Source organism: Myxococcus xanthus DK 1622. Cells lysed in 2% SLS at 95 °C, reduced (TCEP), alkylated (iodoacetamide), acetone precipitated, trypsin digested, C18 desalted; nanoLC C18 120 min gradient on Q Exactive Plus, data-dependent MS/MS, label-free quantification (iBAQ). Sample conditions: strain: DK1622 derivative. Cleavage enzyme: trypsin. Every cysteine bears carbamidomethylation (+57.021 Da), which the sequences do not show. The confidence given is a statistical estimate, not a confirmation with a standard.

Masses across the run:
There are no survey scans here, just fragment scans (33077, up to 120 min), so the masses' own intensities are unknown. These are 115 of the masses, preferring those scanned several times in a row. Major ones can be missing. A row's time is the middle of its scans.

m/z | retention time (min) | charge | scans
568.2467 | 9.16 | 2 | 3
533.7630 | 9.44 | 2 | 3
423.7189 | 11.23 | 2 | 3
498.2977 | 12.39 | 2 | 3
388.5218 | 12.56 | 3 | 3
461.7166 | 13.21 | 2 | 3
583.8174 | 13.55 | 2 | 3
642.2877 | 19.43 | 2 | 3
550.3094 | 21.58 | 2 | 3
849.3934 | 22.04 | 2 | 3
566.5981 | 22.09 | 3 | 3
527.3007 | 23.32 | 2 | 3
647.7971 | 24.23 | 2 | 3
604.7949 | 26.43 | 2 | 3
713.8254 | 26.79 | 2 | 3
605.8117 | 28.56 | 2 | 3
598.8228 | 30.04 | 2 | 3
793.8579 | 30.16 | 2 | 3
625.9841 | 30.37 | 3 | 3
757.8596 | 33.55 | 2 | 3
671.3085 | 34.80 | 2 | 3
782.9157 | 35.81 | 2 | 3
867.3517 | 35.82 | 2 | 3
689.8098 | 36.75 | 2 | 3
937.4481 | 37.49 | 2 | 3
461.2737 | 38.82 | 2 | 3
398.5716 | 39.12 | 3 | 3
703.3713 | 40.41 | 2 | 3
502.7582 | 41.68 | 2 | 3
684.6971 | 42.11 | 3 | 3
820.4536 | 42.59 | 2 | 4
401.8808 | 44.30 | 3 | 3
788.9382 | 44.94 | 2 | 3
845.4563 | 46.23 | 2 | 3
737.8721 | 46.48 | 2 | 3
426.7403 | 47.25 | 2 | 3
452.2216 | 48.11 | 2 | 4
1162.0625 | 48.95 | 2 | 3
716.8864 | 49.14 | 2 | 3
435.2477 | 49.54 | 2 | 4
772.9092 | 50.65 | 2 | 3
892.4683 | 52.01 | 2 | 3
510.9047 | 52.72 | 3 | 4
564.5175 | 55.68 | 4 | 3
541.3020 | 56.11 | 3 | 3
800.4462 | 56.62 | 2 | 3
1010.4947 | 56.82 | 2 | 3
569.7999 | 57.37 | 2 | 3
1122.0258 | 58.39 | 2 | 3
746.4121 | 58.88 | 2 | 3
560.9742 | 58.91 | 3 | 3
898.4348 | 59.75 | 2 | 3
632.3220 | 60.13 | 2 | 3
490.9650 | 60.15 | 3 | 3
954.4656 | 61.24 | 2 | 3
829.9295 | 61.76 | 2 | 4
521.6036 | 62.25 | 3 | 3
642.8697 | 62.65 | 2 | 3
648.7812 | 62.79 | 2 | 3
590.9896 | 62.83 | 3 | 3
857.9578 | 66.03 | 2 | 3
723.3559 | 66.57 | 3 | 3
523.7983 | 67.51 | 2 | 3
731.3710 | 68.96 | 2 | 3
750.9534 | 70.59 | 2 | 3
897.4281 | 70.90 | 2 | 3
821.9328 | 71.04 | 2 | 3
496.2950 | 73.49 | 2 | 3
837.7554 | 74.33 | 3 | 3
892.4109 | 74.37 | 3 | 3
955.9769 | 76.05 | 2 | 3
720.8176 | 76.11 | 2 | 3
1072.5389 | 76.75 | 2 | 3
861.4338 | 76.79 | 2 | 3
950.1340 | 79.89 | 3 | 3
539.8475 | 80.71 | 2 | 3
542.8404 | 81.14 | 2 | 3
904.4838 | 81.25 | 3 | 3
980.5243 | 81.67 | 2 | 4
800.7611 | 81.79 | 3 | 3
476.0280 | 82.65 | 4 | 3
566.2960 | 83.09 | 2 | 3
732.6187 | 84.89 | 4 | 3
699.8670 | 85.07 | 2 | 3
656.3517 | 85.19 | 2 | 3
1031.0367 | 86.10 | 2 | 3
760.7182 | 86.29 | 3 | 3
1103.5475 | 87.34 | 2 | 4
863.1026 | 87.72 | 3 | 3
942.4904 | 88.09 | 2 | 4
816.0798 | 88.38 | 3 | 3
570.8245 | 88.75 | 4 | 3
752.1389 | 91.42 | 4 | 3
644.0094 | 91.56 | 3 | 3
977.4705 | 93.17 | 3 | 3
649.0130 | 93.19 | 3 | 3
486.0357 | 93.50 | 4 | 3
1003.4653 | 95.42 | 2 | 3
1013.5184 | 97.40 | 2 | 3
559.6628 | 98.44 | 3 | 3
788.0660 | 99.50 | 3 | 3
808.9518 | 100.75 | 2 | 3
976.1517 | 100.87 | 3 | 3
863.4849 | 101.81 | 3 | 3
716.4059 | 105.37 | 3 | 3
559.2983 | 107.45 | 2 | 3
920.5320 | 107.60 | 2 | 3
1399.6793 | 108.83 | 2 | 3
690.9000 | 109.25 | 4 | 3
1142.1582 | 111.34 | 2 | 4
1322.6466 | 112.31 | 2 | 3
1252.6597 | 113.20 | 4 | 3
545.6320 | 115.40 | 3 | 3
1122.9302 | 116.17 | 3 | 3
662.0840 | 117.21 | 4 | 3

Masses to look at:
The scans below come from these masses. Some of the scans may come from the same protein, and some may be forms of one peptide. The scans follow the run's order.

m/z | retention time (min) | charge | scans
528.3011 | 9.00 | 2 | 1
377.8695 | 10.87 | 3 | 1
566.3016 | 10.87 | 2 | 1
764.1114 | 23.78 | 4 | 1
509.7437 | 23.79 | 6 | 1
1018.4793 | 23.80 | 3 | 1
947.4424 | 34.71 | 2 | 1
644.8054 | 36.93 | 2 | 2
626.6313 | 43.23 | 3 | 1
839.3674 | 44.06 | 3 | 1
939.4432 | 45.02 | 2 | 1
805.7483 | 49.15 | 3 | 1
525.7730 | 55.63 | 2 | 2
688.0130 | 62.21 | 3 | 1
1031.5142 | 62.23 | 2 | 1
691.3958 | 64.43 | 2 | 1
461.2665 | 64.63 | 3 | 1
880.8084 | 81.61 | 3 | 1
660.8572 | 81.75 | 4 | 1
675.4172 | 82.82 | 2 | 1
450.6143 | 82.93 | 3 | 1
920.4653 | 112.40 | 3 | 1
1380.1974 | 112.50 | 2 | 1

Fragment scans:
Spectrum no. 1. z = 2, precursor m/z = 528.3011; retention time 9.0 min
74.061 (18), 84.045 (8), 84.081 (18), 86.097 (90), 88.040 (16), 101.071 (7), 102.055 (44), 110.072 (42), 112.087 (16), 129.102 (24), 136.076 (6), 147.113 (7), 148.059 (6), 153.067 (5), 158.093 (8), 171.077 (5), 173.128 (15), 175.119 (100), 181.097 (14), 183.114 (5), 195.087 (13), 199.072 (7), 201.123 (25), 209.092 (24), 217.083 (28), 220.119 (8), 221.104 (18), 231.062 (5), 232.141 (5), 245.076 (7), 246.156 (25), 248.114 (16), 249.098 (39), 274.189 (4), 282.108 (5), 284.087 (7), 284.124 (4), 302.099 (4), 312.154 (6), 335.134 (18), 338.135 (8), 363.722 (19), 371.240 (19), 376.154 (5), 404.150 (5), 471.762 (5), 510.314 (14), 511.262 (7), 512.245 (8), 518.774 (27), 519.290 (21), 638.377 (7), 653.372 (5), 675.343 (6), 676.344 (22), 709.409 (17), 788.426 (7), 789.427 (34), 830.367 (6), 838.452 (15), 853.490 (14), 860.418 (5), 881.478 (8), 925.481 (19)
Matched peaks:
* 175.119 = y1+
* 274.189 = y2+
* 371.240 = y3+
* 363.722 = y6++
* 471.762 = y8++
* 201.123 = b2+
* 881.478 = b8+
* 158.093 = y1-NH3+
* 510.314 = y4-NH3+
* 638.377 = y5-NH3+
* 709.409 = y6-NH3+
* 838.452 = y7-NH3+
* 925.481 = y8-NH3+
* 183.114 = b2-H2O+
* 312.154 = b3-H2O+
* 173.128 = a2+
* 853.490 = a8+
* 84.045 = imm(E-H2O)
* 86.097 = imm(L/I)
* 101.071 = imm(Q)
* 102.055 = imm(E)
* 112.087 = imm(R-NH3)
Match: LSEAQRPVR
Conf.: firm
Lower-ranked matches: none in contention

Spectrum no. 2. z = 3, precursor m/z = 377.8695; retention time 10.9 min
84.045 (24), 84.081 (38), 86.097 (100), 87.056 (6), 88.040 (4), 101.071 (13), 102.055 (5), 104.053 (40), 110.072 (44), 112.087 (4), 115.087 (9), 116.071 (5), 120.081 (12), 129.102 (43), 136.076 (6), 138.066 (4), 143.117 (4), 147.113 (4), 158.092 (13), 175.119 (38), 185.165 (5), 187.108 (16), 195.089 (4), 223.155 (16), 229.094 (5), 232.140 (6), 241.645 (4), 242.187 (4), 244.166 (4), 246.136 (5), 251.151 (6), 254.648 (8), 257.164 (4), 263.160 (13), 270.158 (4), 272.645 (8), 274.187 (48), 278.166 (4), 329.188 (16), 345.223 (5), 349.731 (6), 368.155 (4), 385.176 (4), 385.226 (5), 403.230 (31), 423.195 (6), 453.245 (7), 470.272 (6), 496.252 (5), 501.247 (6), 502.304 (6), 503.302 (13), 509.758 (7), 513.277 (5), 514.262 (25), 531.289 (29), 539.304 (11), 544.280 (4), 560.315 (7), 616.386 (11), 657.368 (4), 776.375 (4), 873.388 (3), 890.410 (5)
Matched peaks:
* 175.119 = y1+
* 274.187 = y2+
* 403.230 = y3+
* 531.289 = y4+
* 776.375 = y6+
* 890.410 = y7+
* 509.758 = y8++
* 242.187 = b2+
* 470.272 = b4+
* 158.092 = y1-NH3+
* 257.164 = y2-NH3+
* 513.277 = y4-H2O+
* 514.262 = y4-NH3+
* 873.388 = y7-NH3+
* 501.247 = y8-NH3++
* 453.245 = b4-NH3+
* 229.094 = int(NN)
* 84.045 = imm(E-H2O)
* 84.081 = imm(K-NH3)
* 86.097 = imm(L/I)
* 87.056 = imm(N)
* 101.071 = imm(Q)
* 102.055 = imm(E)
* 104.053 = imm(M)
* 112.087 = imm(R-NH3)
Match: LKNNMQEVR
Conf.: firm
Lower-ranked matches: none in contention

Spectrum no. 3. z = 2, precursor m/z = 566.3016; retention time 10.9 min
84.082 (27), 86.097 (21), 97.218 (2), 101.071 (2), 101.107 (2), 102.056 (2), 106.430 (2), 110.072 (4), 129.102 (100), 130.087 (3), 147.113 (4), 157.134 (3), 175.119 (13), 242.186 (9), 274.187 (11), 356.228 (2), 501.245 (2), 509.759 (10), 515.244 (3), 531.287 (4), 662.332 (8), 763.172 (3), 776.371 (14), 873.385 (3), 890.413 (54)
Same neutral mass as scan 2, in a different charge state and at about the same time. The peaks in common include scan 2's b2+, y1+, y2+, y4+, y6+, y7+ and y8++.
Matched peaks:
* 175.119 = y1+
* 274.187 = y2+
* 531.287 = y4+
* 662.332 = y5+
* 776.371 = y6+
* 890.413 = y7+
* 509.759 = y8++
* 242.186 = b2+
* 356.228 = b3+
* 873.385 = y7-NH3+
* 501.245 = y8-NH3++
* 84.082 = imm(K-NH3)
* 86.097 = imm(L/I)
* 101.071 = imm(Q)
* 101.107 = imm(K)
* 102.056 = imm(E)
Match: LKNNMQEVR
Conf.: firm
Lower-ranked matches: none in contention

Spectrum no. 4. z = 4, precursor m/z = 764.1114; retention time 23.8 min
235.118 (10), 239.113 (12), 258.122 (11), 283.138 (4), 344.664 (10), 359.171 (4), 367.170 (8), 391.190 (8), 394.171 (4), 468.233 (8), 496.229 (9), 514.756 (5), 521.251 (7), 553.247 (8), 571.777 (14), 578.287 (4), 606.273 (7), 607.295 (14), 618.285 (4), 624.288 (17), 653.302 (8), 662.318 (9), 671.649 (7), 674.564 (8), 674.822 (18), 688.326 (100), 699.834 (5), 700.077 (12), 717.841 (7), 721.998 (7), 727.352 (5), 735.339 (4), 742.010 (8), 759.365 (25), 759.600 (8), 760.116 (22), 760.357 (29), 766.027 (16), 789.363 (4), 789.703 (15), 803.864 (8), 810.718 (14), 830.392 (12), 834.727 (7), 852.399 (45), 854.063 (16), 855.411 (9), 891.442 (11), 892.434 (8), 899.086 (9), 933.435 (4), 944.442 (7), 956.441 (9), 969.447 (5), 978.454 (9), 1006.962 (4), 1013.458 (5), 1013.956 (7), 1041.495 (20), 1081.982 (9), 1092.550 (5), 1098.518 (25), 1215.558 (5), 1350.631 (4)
Matched peaks:
* 391.190 = y3+
* 688.326 = y6+
* 344.664 = y6++
* 759.365 = y7+
* 830.392 = y8+
* 944.442 = y9+
* 1041.495 = y10+
* 521.251 = y10++
* 1098.518 = y11+
* 618.285 = y12++
* 735.339 = y14++
* 803.864 = y15++
* 852.399 = y16++
* 956.441 = y18++
* 1013.458 = y19++
* 1081.982 = y20++
* 1215.558 = y23++
* 810.718 = y23+++
* 899.086 = y26+++
* 674.564 = y26++++
* 699.834 = y27++++
* 258.122 = b2+
* 359.171 = b3+
* 496.229 = b4+
* 553.247 = b5+
* 624.288 = b6+
* 891.442 = b9+
* 514.756 = b10++
* 571.777 = b11++
* 607.295 = b12++
* 1350.631 = b13+
* 978.454 = b18++
* 1006.962 = b19++
* 671.649 = b19+++
* 742.010 = b21+++
* 789.363 = b23+++
* 653.302 = y13-NH3++
* 606.273 = b6-H2O+
* 969.447 = b18-H2O++
* 468.233 = a4+
* 759.600 = prec-H2O++++
* 235.118 = int(HP)
* 239.113 = int(TH)
* 283.138 = int(PNA)
* 367.170 = int(ATHG)
* 1013.956 = y19++ M+1
Match: WATHGAPAVHNAHPHFSHGPNAAPAETDR
Conf.: firm
Lower-ranked matches: none in contention

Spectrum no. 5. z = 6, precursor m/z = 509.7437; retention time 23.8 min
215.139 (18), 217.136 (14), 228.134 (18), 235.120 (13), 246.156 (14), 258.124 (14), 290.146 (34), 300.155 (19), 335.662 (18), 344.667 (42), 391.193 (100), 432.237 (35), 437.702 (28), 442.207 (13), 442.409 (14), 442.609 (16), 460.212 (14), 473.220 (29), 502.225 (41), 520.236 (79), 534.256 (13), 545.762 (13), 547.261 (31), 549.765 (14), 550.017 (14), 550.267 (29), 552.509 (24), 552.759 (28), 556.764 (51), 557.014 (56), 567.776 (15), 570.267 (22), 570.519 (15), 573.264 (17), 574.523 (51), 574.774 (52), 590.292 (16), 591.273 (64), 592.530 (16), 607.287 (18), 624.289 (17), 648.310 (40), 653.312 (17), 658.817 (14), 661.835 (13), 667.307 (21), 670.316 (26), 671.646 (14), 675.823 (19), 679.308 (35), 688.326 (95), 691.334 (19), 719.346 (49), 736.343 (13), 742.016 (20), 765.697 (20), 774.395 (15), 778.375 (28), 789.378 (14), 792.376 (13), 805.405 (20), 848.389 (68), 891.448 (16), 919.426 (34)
The same neutral mass as scan 4, in a different charge state and at about the same time. Shared peaks include scan 4's b6+, b9+, b19+++, b21+++, b23+++, y3+, y6+ and y6++.
Matched peaks:
* 290.146 = y2+
* 391.193 = y3+
* 520.236 = y4+
* 591.273 = y5+
* 688.326 = y6+
* 344.667 = y6++
* 549.765 = y11++
* 778.375 = y22+++
* 258.124 = b2+
* 624.289 = b6+
* 792.376 = b8+
* 891.448 = b9+
* 675.823 = b13++
* 671.646 = b19+++
* 742.016 = b21+++
* 765.697 = b22+++
* 789.378 = b23+++
* 502.225 = y4-H2O+
* 573.264 = y5-H2O+
* 670.316 = y6-H2O+
* 335.662 = y6-H2O++
* 667.307 = b13-NH3++
* 235.120 = int(HP)
Match: WATHGAPAVHNAHPHFSHGPNAAPAETDR
Conf.: firm
Lower-ranked matches: none in contention

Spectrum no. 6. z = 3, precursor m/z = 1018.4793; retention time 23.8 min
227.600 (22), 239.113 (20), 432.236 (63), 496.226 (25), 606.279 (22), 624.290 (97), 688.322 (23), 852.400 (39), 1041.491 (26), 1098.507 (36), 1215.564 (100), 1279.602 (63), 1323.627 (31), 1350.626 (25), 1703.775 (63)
The same neutral mass as scan 4, in a different charge state and at about the same time. Shared peaks include scan 4's b4+, b6+, b13+, y6+, y10+, y11+, y16++ and y23++.
Matched peaks:
* 688.322 = y6+
* 1041.491 = y10+
* 1098.507 = y11+
* 1703.775 = y16+
* 852.400 = y16++
* 1215.564 = y23++
* 1279.602 = y25++
* 496.226 = b4+
* 624.290 = b6+
* 1350.626 = b13+
* 606.279 = b6-H2O+
* 239.113 = int(TH)
Match: WATHGAPAVHNAHPHFSHGPNAAPAETDR
Conf.: tentative
Lower-ranked matches: none in contention

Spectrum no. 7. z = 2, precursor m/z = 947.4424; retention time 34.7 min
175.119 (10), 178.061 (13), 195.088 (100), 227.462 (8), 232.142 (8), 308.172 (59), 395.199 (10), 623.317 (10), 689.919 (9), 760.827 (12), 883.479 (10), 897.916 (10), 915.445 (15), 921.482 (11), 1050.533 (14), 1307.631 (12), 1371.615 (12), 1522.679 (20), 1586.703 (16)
Matched peaks:
* 175.119 = y1+
* 623.317 = y5+
* 1371.615 = y11+
* 1586.703 = y13+
* 195.088 = b2+
* 308.172 = b3+
* 395.199 = b4+
* 921.482 = y8-CH4SO+
* 915.445 = prec-CH4SO++
Match: GHLSQEQEAQYLTSM(+15.99)R
Conf.: good
Lower-ranked matches: none in contention

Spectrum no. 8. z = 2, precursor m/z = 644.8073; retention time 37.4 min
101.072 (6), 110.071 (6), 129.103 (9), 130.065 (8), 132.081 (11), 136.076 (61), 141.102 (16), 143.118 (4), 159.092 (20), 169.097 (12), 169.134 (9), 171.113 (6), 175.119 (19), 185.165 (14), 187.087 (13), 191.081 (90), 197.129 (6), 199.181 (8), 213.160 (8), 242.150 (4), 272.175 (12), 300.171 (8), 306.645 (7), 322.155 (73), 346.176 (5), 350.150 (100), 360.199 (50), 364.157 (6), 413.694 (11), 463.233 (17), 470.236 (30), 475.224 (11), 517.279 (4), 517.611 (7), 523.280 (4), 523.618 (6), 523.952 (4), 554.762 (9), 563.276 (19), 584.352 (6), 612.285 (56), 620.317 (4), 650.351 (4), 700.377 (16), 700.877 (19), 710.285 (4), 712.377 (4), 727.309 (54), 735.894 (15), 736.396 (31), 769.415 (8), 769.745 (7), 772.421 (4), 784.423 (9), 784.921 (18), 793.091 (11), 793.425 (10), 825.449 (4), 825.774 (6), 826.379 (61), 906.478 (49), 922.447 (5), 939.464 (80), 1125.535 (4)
Matched peaks:
* 175.119 = y1+
* 360.199 = y3+
* 475.224 = y4+
* 612.285 = y5+
* 306.645 = y5++
* 727.309 = y6+
* 364.157 = y6++
* 826.379 = y7+
* 413.694 = y7++
* 939.464 = y8+
* 470.236 = y8++
* 1125.535 = y9+
* 563.276 = y9++
* 350.150 = b2+
* 463.233 = b3+
* 710.285 = y6-NH3+
* 554.762 = y9-NH3++
* 322.155 = a2+
* 185.165 = int(LV-CO)
* 213.160 = int(LV)
* 272.175 = int(WL-CO)
* 300.171 = int(WL)
* 101.072 = imm(Q)
* 110.071 = imm(H)
* 136.076 = imm(Y)
* 159.092 = imm(W)
Match: YWLVDHDGQR
Conf.: firm
Lower-ranked matches: none in contention

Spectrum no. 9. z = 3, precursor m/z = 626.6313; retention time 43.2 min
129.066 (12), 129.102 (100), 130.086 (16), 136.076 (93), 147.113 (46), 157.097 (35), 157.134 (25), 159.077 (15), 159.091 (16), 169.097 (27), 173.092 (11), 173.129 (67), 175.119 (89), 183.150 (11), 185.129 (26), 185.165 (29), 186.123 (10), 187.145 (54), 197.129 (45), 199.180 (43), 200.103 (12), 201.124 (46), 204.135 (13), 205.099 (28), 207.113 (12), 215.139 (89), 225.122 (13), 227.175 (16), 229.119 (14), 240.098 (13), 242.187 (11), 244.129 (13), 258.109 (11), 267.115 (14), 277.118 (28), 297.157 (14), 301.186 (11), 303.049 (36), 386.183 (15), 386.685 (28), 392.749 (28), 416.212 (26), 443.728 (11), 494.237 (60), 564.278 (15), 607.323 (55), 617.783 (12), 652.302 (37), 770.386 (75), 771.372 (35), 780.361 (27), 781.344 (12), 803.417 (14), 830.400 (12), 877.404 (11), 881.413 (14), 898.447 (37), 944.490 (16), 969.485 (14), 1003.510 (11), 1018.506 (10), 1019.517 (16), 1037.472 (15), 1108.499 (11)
Matched peaks:
* 175.119 = y1+
* 494.237 = y4+
* 607.323 = y5+
* 770.386 = y6+
* 898.447 = y7+
* 969.485 = y8+
* 652.302 = b6+
* 780.361 = b7+
* 1108.499 = b10+
* 881.413 = y7-NH3+
* 136.076 = imm(Y)
Match: GHLSQEQEAQYLTSMR
Conf.: firm
Lower-ranked matches: none in contention

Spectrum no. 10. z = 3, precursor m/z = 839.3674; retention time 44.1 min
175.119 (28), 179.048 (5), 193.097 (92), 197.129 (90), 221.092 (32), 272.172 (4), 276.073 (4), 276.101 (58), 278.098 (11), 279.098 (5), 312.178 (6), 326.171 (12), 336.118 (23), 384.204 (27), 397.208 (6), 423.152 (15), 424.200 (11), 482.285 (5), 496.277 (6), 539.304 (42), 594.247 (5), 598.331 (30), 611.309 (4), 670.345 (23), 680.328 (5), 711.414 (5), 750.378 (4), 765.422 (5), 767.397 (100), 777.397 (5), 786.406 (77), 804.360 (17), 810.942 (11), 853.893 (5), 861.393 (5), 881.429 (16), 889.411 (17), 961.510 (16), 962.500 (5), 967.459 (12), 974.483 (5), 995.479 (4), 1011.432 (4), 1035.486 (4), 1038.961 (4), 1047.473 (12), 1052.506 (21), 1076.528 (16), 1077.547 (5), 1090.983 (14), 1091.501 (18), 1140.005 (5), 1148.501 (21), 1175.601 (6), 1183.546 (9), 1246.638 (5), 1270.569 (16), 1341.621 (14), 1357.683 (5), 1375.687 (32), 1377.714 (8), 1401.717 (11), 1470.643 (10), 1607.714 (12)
Matched peaks:
* 175.119 = y1+
* 312.178 = y2+
* 482.285 = y4+
* 539.304 = y5+
* 670.345 = y6+
* 767.397 = y7+
* 384.204 = y7++
* 881.429 = y8+
* 995.479 = y9+
* 1052.506 = y10+
* 1183.546 = y11+
* 1270.569 = y12+
* 1341.621 = y13+
* 1470.643 = y14+
* 1607.714 = y15+
* 804.360 = y15++
* 853.893 = y16++
* 889.411 = y17++
* 967.459 = y19++
* 1047.473 = y20++
* 1090.983 = y21++
* 1148.501 = y22++
* 221.092 = b2+
* 336.118 = b3+
* 423.152 = b4+
* 750.378 = y7-NH3+
* 1035.486 = y10-NH3+
* 1038.961 = y20-NH3++
* 1140.005 = y22-NH3++
* 193.097 = a2+
* 276.101 = int(SMG)
* 279.098 = int(YD)
Match: GYDSCGVAVHEASMGNNPMGGLHR
Conf.: firm
Lower-ranked matches: none in contention

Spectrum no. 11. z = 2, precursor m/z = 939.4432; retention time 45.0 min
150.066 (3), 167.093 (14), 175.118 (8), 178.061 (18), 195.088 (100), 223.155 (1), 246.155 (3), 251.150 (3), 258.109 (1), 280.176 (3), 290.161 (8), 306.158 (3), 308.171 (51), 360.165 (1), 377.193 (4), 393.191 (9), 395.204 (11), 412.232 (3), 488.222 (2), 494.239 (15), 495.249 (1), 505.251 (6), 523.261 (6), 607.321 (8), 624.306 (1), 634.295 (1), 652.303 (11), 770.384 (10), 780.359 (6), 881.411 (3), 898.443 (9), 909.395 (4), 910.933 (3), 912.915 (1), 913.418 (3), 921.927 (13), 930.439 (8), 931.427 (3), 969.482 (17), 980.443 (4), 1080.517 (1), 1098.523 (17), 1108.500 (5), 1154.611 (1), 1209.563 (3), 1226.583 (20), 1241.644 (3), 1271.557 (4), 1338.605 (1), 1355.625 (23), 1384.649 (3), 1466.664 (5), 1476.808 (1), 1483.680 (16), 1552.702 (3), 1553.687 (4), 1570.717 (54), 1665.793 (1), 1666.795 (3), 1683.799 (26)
The same neutral mass as scan 9, at another charge, but 2 min later. The peaks in common include scan 9's b7+, b10+, y1+, y4+, y5+, y6+, y7+ and y8+.
Matched peaks:
* 175.118 = y1+
* 306.158 = y2+
* 393.191 = y3+
* 494.239 = y4+
* 607.321 = y5+
* 770.384 = y6+
* 898.443 = y7+
* 969.482 = y8+
* 1098.523 = y9+
* 1226.583 = y10+
* 1355.625 = y11+
* 1483.680 = y12+
* 1570.717 = y13+
* 1683.799 = y14+
* 910.933 = y15++
* 195.088 = b2+
* 308.171 = b3+
* 395.204 = b4+
* 523.261 = b5+
* 652.303 = b6+
* 780.359 = b7+
* 980.443 = b9+
* 1108.500 = b10+
* 1271.557 = b11+
* 1384.649 = b12+
* 881.411 = y7-NH3+
* 1080.517 = y9-H2O+
* 1209.563 = y10-NH3+
* 1338.605 = y11-NH3+
* 1466.664 = y12-NH3+
* 1552.702 = y13-H2O+
* 1553.687 = y13-NH3+
* 1665.793 = y14-H2O+
* 290.161 = b3-H2O+
* 377.193 = b4-H2O+
* 505.251 = b5-H2O+
* 634.295 = b6-H2O+
* 167.093 = a2+
* 280.176 = a3+
* 624.306 = a6+
* 930.439 = prec-H2O++
* 223.155 = int(HL-CO)
* 251.150 = int(HL)
* 258.109 = int(QE)
Match: GHLSQEQEAQYLTSMR
Conf.: firm
Lower-ranked matches: none in contention

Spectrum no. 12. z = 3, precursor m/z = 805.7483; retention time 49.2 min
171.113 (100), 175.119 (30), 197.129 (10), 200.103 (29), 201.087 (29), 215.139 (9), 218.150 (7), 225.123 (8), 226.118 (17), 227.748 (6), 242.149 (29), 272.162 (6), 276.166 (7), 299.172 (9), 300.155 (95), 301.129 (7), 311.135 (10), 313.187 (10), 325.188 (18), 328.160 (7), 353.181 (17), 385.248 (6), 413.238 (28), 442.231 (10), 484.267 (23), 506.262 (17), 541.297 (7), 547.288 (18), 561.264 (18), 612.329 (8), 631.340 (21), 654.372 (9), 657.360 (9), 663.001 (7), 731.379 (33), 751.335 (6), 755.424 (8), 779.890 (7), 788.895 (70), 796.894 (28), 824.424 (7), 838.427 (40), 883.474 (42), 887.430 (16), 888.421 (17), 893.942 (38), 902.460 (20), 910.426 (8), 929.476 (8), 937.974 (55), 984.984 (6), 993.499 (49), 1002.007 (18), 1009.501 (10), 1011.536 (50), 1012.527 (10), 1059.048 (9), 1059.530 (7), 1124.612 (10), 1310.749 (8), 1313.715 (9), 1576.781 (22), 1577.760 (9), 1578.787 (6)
Matched peaks:
* 175.119 = y1+
* 276.166 = y2+
* 484.267 = y4+
* 299.172 = y5++
* 654.372 = y6+
* 755.424 = y7+
* 883.474 = y9+
* 1011.536 = y10+
* 506.262 = y10++
* 1124.612 = y11+
* 631.340 = y12++
* 731.379 = y14++
* 1576.781 = y15+
* 788.895 = y15++
* 838.427 = y16++
* 902.460 = y17++
* 937.974 = y18++
* 171.113 = b2+
* 300.155 = b3+
* 413.238 = b4+
* 541.297 = b5+
* 612.329 = b6+
* 1002.007 = b20++
* 779.890 = y15-H2O++
* 893.942 = y17-NH3++
* 929.476 = y18-NH3++
* 993.499 = b20-NH3++
* 272.162 = a3+
* 200.103 = int(QA)
* 201.087 = int(AE)
* 242.149 = int(LQ)
* 313.187 = int(LQA)
* 328.160 = int(QAQ)
* 442.231 = int(AELQ)
Match: VAELQAQVDAEHLQGATGIAHTR
Conf.: firm
Lower-ranked matches: none in contention

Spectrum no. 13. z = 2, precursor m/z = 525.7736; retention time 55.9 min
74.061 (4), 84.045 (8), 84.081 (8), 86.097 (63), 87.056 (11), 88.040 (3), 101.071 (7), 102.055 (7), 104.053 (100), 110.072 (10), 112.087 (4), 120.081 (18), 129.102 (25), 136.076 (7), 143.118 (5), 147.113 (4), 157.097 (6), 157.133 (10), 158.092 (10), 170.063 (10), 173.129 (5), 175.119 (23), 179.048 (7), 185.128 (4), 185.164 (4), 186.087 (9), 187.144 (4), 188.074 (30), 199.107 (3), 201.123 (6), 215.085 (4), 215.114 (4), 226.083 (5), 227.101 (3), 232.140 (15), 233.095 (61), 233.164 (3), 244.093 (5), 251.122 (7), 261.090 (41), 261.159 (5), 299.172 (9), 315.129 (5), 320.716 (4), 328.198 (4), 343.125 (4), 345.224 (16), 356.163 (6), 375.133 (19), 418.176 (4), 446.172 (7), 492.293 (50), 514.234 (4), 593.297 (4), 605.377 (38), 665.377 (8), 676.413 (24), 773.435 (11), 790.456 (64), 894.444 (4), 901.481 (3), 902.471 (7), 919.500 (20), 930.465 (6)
Matched peaks:
* 175.119 = y1+
* 232.140 = y2+
* 345.224 = y3+
* 492.293 = y4+
* 605.377 = y5+
* 676.413 = y6+
* 790.456 = y7+
* 919.500 = y8+
* 261.090 = b2+
* 375.133 = b3+
* 446.172 = b4+
* 158.092 = y1-NH3+
* 215.114 = y2-NH3+
* 328.198 = y3-NH3+
* 773.435 = y7-NH3+
* 901.481 = y8-H2O+
* 902.471 = y8-NH3+
* 233.095 = a2+
* 418.176 = a4+
* 157.133 = int(AL-CO)
* 185.128 = int(AL)
* 186.087 = int(NA)
* 226.083 = int(EN-H2O)
* 233.164 = int(LF-CO)
* 244.093 = int(EN)
* 261.159 = int(LF)
* 299.172 = int(NAL)
* 315.129 = int(ENA)
* 84.045 = imm(E-H2O)
* 86.097 = imm(L/I)
* 87.056 = imm(N)
* 102.055 = imm(E)
* 104.053 = imm(M)
* 112.087 = imm(R-NH3)
* 120.081 = imm(F)
Match: MENALFLGR
Conf.: firm
Lower-ranked matches: none in contention

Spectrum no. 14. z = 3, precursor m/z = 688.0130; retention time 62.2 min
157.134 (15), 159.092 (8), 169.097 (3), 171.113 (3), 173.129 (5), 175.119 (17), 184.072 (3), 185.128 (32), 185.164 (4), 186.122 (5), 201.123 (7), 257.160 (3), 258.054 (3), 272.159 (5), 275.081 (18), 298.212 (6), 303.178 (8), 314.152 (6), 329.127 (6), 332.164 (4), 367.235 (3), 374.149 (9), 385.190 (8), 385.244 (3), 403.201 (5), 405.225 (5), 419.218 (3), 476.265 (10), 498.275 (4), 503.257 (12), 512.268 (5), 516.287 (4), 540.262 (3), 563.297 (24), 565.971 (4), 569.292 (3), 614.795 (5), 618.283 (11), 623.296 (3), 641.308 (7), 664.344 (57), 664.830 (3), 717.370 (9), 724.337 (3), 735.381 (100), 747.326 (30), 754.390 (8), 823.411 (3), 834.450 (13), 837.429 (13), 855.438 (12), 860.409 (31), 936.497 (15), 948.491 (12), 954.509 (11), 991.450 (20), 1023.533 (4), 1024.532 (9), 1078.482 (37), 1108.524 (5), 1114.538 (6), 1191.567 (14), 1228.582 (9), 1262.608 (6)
Matched peaks:
* 175.119 = y1+
* 405.225 = y3+
* 476.265 = y4+
* 563.297 = y5+
* 664.344 = y6+
* 735.381 = y7+
* 834.450 = y8+
* 948.491 = y9+
* 1108.524 = y10+
* 171.113 = b2+
* 403.201 = b4+
* 540.262 = b5+
* 641.308 = b6+
* 754.390 = b7+
* 855.438 = b8+
* 954.509 = b9+
* 1114.538 = b10+
* 1228.582 = b11+
* 614.795 = b11++
* 257.160 = y2-NH3+
* 717.370 = y7-H2O+
* 385.190 = b4-H2O+
* 623.296 = b6-H2O+
* 837.429 = b8-H2O+
* 419.218 = b8-H2O++
* 936.497 = b9-H2O+
* 512.268 = a5+
* 173.129 = int(TV-CO)
* 201.123 = int(TV)
* 272.159 = int(VAT)
* 275.081 = int(CN)
* 374.149 = int(VCN)
Match: LGMTHTLTVCNVATSAMVR
Conf.: firm
Lower-ranked matches: none in contention
Probable second peptide in the scan: IALSMIEDAEQR (2+, m/z 688.35): b2+ 185.128, b3+ 298.212, y2+ 303.178, b4+ 385.244, y4+ 503.257, b5+ 516.287, y5+ 618.283, y6+ 747.326, y7+ 860.409, y8+ 991.450, y9+ 1078.482, y10+ 1191.567, y11+ 1262.608

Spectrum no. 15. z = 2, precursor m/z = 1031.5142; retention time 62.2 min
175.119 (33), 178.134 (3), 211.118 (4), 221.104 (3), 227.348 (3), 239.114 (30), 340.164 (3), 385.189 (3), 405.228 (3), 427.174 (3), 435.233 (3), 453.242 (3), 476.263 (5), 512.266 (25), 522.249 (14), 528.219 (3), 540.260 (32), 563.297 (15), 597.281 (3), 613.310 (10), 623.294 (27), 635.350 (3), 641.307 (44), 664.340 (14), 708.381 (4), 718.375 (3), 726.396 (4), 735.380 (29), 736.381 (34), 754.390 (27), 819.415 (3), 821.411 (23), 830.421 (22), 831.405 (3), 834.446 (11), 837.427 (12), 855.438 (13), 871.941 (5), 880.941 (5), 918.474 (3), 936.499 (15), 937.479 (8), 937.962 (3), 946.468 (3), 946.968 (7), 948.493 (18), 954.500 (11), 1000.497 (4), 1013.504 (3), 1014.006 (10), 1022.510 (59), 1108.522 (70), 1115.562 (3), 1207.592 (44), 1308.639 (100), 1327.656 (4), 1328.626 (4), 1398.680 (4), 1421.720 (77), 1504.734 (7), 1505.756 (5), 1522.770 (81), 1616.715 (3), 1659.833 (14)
The same neutral mass as scan 14, at another charge and at about the same time. Shared peaks include that scan's y3+, y4+, y5+, y6+, y7+, y8+, y9+ and y10+.
Matched peaks:
* 175.119 = y1+
* 405.228 = y3+
* 476.263 = y4+
* 563.297 = y5+
* 664.340 = y6+
* 735.380 = y7+
* 834.446 = y8+
* 948.493 = y9+
* 1108.522 = y10+
* 1207.592 = y11+
* 1308.639 = y12+
* 1421.720 = y13+
* 1522.770 = y14+
* 1659.833 = y15+
* 830.421 = y15++
* 880.941 = y16++
* 946.468 = y17++
* 540.260 = b5+
* 641.307 = b6+
* 754.390 = b7+
* 855.438 = b8+
* 954.500 = b9+
* 1327.656 = b12+
* 1398.680 = b13+
* 1505.756 = y14-NH3+
* 821.411 = y15-H2O++
* 871.941 = y16-H2O++
* 385.189 = b4-H2O+
* 522.249 = b5-H2O+
* 623.294 = b6-H2O+
* 736.381 = b7-H2O+
* 837.427 = b8-H2O+
* 936.499 = b9-H2O+
* 512.266 = a5+
* 613.310 = a6+
* 726.396 = a7+
* 1022.510 = prec-H2O++
* 211.118 = int(TH-CO)
* 221.104 = int(TH-H2O)
* 239.114 = int(TH)
* 340.164 = int(THT)
* 427.174 = int(GMTH)
* 453.242 = int(THTL)
Match: LGMTHTLTVCNVATSAMVR
Conf.: firm
Lower-ranked matches: none in contention

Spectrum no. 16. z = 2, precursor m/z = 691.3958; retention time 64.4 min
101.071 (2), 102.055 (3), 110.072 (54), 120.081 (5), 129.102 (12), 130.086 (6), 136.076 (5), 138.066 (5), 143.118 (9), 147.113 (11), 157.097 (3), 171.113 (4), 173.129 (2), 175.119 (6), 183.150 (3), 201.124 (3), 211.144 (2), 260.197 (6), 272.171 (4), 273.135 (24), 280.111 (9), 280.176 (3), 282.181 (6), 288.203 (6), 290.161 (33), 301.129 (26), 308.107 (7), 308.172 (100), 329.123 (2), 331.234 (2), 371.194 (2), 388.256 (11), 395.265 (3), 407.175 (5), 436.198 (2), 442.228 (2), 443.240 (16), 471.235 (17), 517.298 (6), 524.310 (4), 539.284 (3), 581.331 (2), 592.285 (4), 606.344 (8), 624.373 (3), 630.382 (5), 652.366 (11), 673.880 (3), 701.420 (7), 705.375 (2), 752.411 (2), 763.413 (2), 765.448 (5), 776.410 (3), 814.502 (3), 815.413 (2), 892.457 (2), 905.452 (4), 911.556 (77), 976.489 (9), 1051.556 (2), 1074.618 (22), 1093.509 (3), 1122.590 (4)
Matched peaks:
* 147.113 = y1+
* 260.197 = y2+
* 331.234 = y3+
* 388.256 = y4+
* 517.298 = y5+
* 630.382 = y6+
* 701.420 = y7+
* 814.502 = y8+
* 911.556 = y9+
* 1074.618 = y10+
* 606.344 = y11++
* 171.113 = b2+
* 308.172 = b3+
* 471.235 = b4+
* 752.411 = b7+
* 1051.556 = b10+
* 1122.590 = b11+
* 129.102 = y1-H2O+
* 130.086 = y1-NH3+
* 290.161 = b3-H2O+
* 143.118 = a2+
* 280.176 = a3+
* 443.240 = a4+
* 183.150 = int(PI-CO)
* 211.144 = int(PI)
* 273.135 = int(HY-CO)
* 282.181 = int(PIA)
* 301.129 = int(HY)
* 371.194 = int(ALEG)
* 395.265 = int(PIAL)
* 524.310 = int(PIALE)
* 581.331 = int(PIALEG)
* 102.055 = imm(E)
* 110.072 = imm(H)
* 136.076 = imm(Y)
Match: GIHYPIALEGALK
Conf.: firm
Lower-ranked matches: none in contention
Probable second peptide in the scan: CFVAEALGCSIR (2+, m/z 691.83): y1+ 175.119, y2+ 288.203, b2+ 308.107, b3+ 407.175, y5+ 592.285, y6+ 705.375, y7+ 776.410, y8+ 905.452, y9+ 976.489

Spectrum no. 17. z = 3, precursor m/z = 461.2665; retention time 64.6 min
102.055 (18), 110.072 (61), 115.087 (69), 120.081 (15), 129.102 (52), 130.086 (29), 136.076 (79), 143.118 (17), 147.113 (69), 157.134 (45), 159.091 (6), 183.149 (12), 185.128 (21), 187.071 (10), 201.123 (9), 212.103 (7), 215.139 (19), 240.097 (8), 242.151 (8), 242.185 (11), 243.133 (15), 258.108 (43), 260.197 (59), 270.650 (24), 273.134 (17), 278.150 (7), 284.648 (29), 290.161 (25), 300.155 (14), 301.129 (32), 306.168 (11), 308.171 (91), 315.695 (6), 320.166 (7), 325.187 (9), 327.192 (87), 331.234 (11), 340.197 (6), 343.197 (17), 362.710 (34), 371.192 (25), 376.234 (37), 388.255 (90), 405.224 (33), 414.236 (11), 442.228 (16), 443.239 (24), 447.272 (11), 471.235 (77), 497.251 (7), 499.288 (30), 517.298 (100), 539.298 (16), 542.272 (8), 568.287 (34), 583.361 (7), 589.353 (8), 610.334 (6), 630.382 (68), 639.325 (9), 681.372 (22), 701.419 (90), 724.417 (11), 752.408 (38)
Same neutral mass as scan 16, at another charge and at about the same time. Recurring here: scan 16's b7+, y1+, y2+, y3+, y4+, y5+, y6+ and y7+.
Matched peaks:
* 147.113 = y1+
* 260.197 = y2+
* 331.234 = y3+
* 388.255 = y4+
* 517.298 = y5+
* 630.382 = y6+
* 315.695 = y6++
* 701.419 = y7+
* 308.171 = b3+
* 471.235 = b4+
* 568.287 = b5+
* 284.648 = b5++
* 681.372 = b6+
* 752.408 = b7+
* 129.102 = y1-H2O+
* 130.086 = y1-NH3+
* 242.185 = y2-H2O+
* 499.288 = y5-H2O+
* 447.272 = y9-H2O++
* 290.161 = b3-H2O+
* 143.118 = a2+
* 443.239 = a4+
* 724.417 = a7+
* 157.134 = int(IA-CO)
* 185.128 = int(IA)
* 187.071 = int(EG)
* 215.139 = int(LE-CO)
* 240.097 = int(EGA-H2O)
* 242.151 = int(GAL)
* 243.133 = int(LE)
* 258.108 = int(EGA)
* 273.134 = int(HY-CO)
* 300.155 = int(LEG)
* 301.129 = int(HY)
* 371.192 = int(ALEG)
* 102.055 = imm(E)
* 110.072 = imm(H)
* 136.076 = imm(Y)
Match: GIHYPIALEGALK
Conf.: firm
Lower-ranked matches: none in contention

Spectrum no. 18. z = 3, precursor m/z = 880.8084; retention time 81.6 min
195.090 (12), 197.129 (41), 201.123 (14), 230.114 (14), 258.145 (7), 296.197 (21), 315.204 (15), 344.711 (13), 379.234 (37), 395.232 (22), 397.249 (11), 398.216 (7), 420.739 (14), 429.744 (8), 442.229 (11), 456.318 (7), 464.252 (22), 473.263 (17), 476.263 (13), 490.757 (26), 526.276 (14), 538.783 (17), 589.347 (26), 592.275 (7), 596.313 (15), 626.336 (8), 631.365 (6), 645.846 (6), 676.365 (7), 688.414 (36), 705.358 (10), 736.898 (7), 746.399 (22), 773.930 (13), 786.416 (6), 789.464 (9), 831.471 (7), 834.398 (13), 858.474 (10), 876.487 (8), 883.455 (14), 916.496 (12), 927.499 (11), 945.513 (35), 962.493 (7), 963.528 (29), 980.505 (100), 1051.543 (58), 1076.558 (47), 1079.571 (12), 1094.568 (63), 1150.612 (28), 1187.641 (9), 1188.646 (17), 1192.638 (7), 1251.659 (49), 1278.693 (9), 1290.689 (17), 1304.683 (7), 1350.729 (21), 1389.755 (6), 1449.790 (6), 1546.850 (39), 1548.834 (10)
Matched peaks:
* 631.365 = y5+
* 746.399 = y6+
* 883.455 = y7+
* 442.229 = y7++
* 980.505 = y8+
* 490.757 = y8++
* 1051.543 = y9+
* 526.276 = y9++
* 1150.612 = y10+
* 1251.659 = y11+
* 626.336 = y11++
* 1350.729 = y12+
* 1449.790 = y13+
* 1546.850 = y14+
* 773.930 = y14++
* 195.090 = b2+
* 476.263 = b5+
* 589.347 = b6+
* 688.414 = b7+
* 344.711 = b7++
* 789.464 = b8+
* 395.232 = b8++
* 876.487 = b9+
* 963.528 = b10+
* 1094.568 = b11+
* 596.313 = b12++
* 1290.689 = b13+
* 645.846 = b13++
* 1389.755 = b14+
* 258.145 = y2-H2O+
* 962.493 = y8-H2O+
* 429.744 = b9-H2O++
* 945.513 = b10-H2O+
* 473.263 = b10-H2O++
* 1076.558 = b11-H2O+
* 538.783 = b11-H2O++
* 736.898 = b15-H2O++
* 197.129 = int(PV)
* 201.123 = int(VT)
* 296.197 = int(PVV)
* 592.275 = int(PHDEL)
* 705.358 = int(PHDELL)
Match: HGPLALVTSSMPVVTVAPHDELLEK
Conf.: firm
Lower-ranked matches: none in contention

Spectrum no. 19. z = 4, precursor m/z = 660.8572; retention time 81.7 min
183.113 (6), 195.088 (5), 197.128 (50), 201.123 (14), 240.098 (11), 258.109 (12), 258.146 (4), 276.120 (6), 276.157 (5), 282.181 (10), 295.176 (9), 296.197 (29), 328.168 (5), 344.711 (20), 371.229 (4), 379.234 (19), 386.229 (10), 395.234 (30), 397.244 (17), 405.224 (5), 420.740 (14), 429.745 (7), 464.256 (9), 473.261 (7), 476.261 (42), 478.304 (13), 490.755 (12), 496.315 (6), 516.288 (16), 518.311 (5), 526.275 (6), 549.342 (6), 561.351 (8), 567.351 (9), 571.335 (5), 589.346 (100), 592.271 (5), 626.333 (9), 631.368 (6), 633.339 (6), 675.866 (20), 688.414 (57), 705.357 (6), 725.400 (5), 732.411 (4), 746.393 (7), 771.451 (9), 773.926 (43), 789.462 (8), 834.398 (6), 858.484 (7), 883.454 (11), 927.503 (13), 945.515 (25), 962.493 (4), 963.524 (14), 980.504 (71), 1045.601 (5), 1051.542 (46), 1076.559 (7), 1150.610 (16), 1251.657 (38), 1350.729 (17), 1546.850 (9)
Same neutral mass as scan 18, in a different charge state and at about the same time. Recurring here: scan 18's y9+, y9++, y10+, y11+, y11++, y12+, y14+ and y14++.
Matched peaks:
* 276.157 = y2+
* 631.368 = y5+
* 746.393 = y6+
* 883.454 = y7+
* 980.504 = y8+
* 490.755 = y8++
* 1051.542 = y9+
* 526.275 = y9++
* 1150.610 = y10+
* 1251.657 = y11+
* 626.333 = y11++
* 1350.729 = y12+
* 675.866 = y12++
* 725.400 = y13++
* 1546.850 = y14+
* 773.926 = y14++
* 516.288 = y14+++
* 195.088 = b2+
* 405.224 = b4+
* 476.261 = b5+
* 589.346 = b6+
* 295.176 = b6++
* 688.414 = b7+
* 344.711 = b7++
* 789.462 = b8+
* 395.234 = b8++
* 963.524 = b10+
* 258.146 = y2-H2O+
* 371.229 = y3-H2O+
* 962.493 = y8-H2O+
* 571.335 = b6-H2O+
* 771.451 = b8-H2O+
* 386.229 = b8-H2O++
* 858.484 = b9-H2O+
* 429.745 = b9-H2O++
* 945.515 = b10-H2O+
* 473.261 = b10-H2O++
* 1076.559 = b11-H2O+
* 561.351 = a6+
* 183.113 = int(VT-H2O)
* 197.128 = int(PV)
* 201.123 = int(VT)
* 258.109 = int(TSS-H2O)
* 276.120 = int(TSS)
* 282.181 = int(PLA)
* 296.197 = int(PVV)
* 328.168 = int(MPV)
* 397.244 = int(PVVT)
* 496.315 = int(PVVTV)
* 567.351 = int(PVVTVA)
* 592.271 = int(PHDEL)
* 705.357 = int(PHDELL)
Match: HGPLALVTSSMPVVTVAPHDELLEK
Conf.: firm
Lower-ranked matches: none in contention

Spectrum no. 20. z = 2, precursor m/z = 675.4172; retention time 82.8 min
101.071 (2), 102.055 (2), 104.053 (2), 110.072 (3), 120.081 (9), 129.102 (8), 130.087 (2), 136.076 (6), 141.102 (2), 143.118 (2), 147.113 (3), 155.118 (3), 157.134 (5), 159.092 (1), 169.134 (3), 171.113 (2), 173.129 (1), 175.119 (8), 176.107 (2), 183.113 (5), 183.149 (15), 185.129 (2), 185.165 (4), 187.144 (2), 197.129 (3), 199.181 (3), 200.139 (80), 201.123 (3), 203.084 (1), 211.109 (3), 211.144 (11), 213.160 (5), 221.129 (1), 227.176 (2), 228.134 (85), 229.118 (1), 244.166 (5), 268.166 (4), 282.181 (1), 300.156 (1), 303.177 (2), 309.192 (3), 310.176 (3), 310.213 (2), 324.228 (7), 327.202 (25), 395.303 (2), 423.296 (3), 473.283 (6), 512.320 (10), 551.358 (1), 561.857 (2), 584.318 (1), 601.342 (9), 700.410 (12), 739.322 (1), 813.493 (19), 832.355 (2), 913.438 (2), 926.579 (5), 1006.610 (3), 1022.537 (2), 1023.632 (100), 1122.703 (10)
Matched peaks:
* 175.119 = y1+
* 303.177 = y2+
* 473.283 = y4+
* 601.342 = y5+
* 700.410 = y6+
* 813.493 = y7+
* 926.579 = y8+
* 1023.632 = y9+
* 512.320 = y9++
* 1122.703 = y10+
* 561.857 = y10++
* 228.134 = b2+
* 327.202 = b3+
* 584.318 = y5-NH3+
* 1006.610 = y9-NH3+
* 211.109 = b2-NH3+
* 309.192 = b3-H2O+
* 310.176 = b3-NH3+
* 200.139 = a2+
* 143.118 = int(GL-CO)
* 169.134 = int(VP-CO)
* 171.113 = int(GL)
* 183.149 = int(PI-CO)
* 185.165 = int(IV-CO)
* 197.129 = int(VP)
* 199.181 = int(IL-CO)
* 211.144 = int(PI)
* 213.160 = int(IV)
* 227.176 = int(IL)
* 310.213 = int(IVP)
* 324.228 = int(PIL)
* 423.296 = int(IVPI)
* 551.358 = int(PILVQ)
* 101.071 = imm(Q)
Match: NIVPILVQGLQR
Conf.: firm
Lower-ranked matches: none in contention

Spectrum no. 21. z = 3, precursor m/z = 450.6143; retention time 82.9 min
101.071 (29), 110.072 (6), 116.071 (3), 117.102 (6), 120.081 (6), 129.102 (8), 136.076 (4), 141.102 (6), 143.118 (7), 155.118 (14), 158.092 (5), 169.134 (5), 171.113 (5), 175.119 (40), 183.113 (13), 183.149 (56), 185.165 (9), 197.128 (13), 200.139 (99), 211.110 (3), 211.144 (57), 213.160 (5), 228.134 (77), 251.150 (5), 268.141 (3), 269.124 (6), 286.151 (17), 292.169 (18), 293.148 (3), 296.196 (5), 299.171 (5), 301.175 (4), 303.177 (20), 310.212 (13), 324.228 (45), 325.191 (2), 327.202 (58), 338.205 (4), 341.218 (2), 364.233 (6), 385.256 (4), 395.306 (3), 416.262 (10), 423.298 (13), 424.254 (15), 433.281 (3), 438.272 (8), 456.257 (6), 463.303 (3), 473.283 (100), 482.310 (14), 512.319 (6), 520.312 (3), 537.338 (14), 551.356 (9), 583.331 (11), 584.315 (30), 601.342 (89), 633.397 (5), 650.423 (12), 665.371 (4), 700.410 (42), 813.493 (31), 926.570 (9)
Same neutral mass as scan 20, in a different charge state and at about the same time. The peaks in common include scan 20's y1+, y2+, y4+, y5+, y6+, y7+, y8+ and y9++.
Matched peaks:
* 175.119 = y1+
* 303.177 = y2+
* 416.262 = y3+
* 473.283 = y4+
* 601.342 = y5+
* 301.175 = y5++
* 700.410 = y6+
* 813.493 = y7+
* 926.570 = y8+
* 512.319 = y9++
* 228.134 = b2+
* 327.202 = b3+
* 424.254 = b4+
* 537.338 = b5+
* 650.423 = b6+
* 158.092 = y1-NH3+
* 286.151 = y2-NH3+
* 456.257 = y4-NH3+
* 584.315 = y5-NH3+
* 211.110 = b2-NH3+
* 520.312 = b5-NH3+
* 633.397 = b6-NH3+
* 200.139 = a2+
* 143.118 = int(GL-CO)
* 169.134 = int(VP-CO)
* 171.113 = int(GL)
* 183.149 = int(PI-CO)
* 185.165 = int(IV-CO)
* 197.128 = int(VP)
* 211.144 = int(PI)
* 213.160 = int(IV)
* 299.171 = int(QGL)
* 310.212 = int(IVP)
* 324.228 = int(PIL)
* 341.218 = int(LVQ)
* 423.298 = int(IVPI)
* 551.356 = int(PILVQ)
* 101.071 = imm(Q)
Match: NIVPILVQGLQR
Conf.: firm
Lower-ranked matches: none in contention

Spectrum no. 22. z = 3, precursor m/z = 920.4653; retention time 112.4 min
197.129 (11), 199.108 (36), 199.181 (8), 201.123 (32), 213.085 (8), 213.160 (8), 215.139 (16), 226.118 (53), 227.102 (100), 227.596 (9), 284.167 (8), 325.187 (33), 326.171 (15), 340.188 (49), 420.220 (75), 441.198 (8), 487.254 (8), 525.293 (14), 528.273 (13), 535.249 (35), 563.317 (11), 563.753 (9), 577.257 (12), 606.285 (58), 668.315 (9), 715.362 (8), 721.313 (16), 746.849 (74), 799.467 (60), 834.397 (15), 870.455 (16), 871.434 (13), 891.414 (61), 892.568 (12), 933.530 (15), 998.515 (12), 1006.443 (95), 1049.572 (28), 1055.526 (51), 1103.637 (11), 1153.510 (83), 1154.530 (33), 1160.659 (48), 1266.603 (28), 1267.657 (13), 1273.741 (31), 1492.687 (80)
Matched peaks:
* 420.220 = y4+
* 535.249 = y5+
* 606.285 = y6+
* 721.313 = y7+
* 834.397 = y8+
* 891.414 = y9+
* 1006.443 = y10+
* 1153.510 = y11+
* 577.257 = y11++
* 1266.603 = y12+
* 1492.687 = y14+
* 746.849 = y14++
* 870.455 = b9+
* 998.515 = b10+
* 1055.526 = b11+
* 197.129 = int(VP)
* 199.108 = int(PE-CO)
* 213.160 = int(IV)
* 215.139 = int(TL)
* 227.102 = int(PE)
* 326.171 = int(VPE)
* 340.188 = int(PEL)
* 487.254 = int(PELF)
Match: AIADTLEGVQGIVPELFDGLDADGSTR
Conf.: firm
Lower-ranked matches: none in contention

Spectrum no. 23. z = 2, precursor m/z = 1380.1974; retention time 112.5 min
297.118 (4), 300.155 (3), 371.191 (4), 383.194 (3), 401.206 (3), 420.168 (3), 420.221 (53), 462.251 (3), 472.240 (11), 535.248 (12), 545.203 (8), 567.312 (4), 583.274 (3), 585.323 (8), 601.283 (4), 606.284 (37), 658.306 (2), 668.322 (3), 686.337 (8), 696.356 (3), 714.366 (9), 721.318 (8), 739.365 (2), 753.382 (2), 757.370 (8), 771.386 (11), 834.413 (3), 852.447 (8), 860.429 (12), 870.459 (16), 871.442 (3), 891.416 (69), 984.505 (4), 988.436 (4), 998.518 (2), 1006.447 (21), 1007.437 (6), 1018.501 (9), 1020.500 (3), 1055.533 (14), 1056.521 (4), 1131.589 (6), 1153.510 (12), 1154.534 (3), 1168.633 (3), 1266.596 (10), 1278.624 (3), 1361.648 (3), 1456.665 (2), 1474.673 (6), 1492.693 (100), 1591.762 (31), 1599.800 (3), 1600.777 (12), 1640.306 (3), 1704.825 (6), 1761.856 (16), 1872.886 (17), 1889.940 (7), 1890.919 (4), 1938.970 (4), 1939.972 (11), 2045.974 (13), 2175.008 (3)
The same neutral mass as scan 22, at another charge and at about the same time. Recurring here: that scan's y5+, y6+, y7+, y9+, y10+, y11+, y12+ and y14+.
Matched peaks:
* 420.221 = y4+
* 535.248 = y5+
* 606.284 = y6+
* 721.318 = y7+
* 891.416 = y9+
* 1006.447 = y10+
* 1153.510 = y11+
* 1266.596 = y12+
* 1492.693 = y14+
* 1591.762 = y15+
* 1704.825 = y16+
* 1761.856 = y17+
* 1889.940 = y18+
* 371.191 = b4+
* 472.240 = b5+
* 585.323 = b6+
* 714.366 = b7+
* 771.386 = b8+
* 870.459 = b9+
* 998.518 = b10+
* 1055.533 = b11+
* 1168.633 = b12+
* 988.436 = y10-H2O+
* 1474.673 = y14-H2O+
* 1872.886 = y18-NH3+
* 567.312 = b6-H2O+
* 696.356 = b7-H2O+
* 753.382 = b8-H2O+
* 852.447 = b9-H2O+
* 300.155 = int(IAD)
* 401.206 = int(IADT)
Match: AIADTLEGVQGIVPELFDGLDADGSTR
Conf.: firm
Lower-ranked matches: none in contention

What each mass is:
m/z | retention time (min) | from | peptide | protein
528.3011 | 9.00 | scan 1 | LSEAQRPVR | glmS
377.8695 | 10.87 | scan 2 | LKNNMQEVR | glmS
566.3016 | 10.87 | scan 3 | LKNNMQEVR | glmS
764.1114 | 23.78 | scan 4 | WATHGAPAVHNAHPHFSHGPNAAPAETDR | glmS
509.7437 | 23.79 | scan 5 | WATHGAPAVHNAHPHFSHGPNAAPAETDR | glmS
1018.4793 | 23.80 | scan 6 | WATHGAPAVHNAHPHFSHGPNAAPAETDR (uncertain) | glmS, if the peptide is right
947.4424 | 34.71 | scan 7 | GHLSQEQEAQYLTSM(+15.99)R | glmS
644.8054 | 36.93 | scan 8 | YWLVDHDGQR | glmS
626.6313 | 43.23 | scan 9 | GHLSQEQEAQYLTSMR | glmS
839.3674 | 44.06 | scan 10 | GYDSCGVAVHEASMGNNPMGGLHR | glmS
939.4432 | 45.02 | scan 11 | GHLSQEQEAQYLTSMR | glmS
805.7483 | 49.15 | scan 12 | VAELQAQVDAEHLQGATGIAHTR | glmS
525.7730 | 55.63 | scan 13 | MENALFLGR | glmS
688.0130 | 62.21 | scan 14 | LGMTHTLTVCNVATSAMVR | glmS
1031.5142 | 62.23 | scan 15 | LGMTHTLTVCNVATSAMVR | glmS
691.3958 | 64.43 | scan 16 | GIHYPIALEGALK | glmS
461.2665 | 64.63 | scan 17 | GIHYPIALEGALK | glmS
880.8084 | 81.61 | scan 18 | HGPLALVTSSMPVVTVAPHDELLEK | glmS
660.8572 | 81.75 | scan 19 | HGPLALVTSSMPVVTVAPHDELLEK | glmS
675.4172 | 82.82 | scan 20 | NIVPILVQGLQR | glmS
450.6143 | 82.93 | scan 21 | NIVPILVQGLQR | glmS
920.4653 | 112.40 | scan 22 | AIADTLEGVQGIVPELFDGLDADGSTR | glmS
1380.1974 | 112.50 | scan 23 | AIADTLEGVQGIVPELFDGLDADGSTR | glmS

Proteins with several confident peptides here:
- Scans 1, 2, 3, 4, 5, 7, 8, 9, 10, 11, 12, 13, 14, 15, 16, 17, 18, 19, 20, 21, 22 and 23: 13 peptides of Glutamine--fructose-6-phosphate aminotransferase [isomerizing] (glmS, Q1DF02). These scans cover residues 12-23, 28-51, 58-109, 237-255, 283-309, 392-410, 451-466, 492-513 and 532-565 of its 636 residues. Scan 6 may belong here too.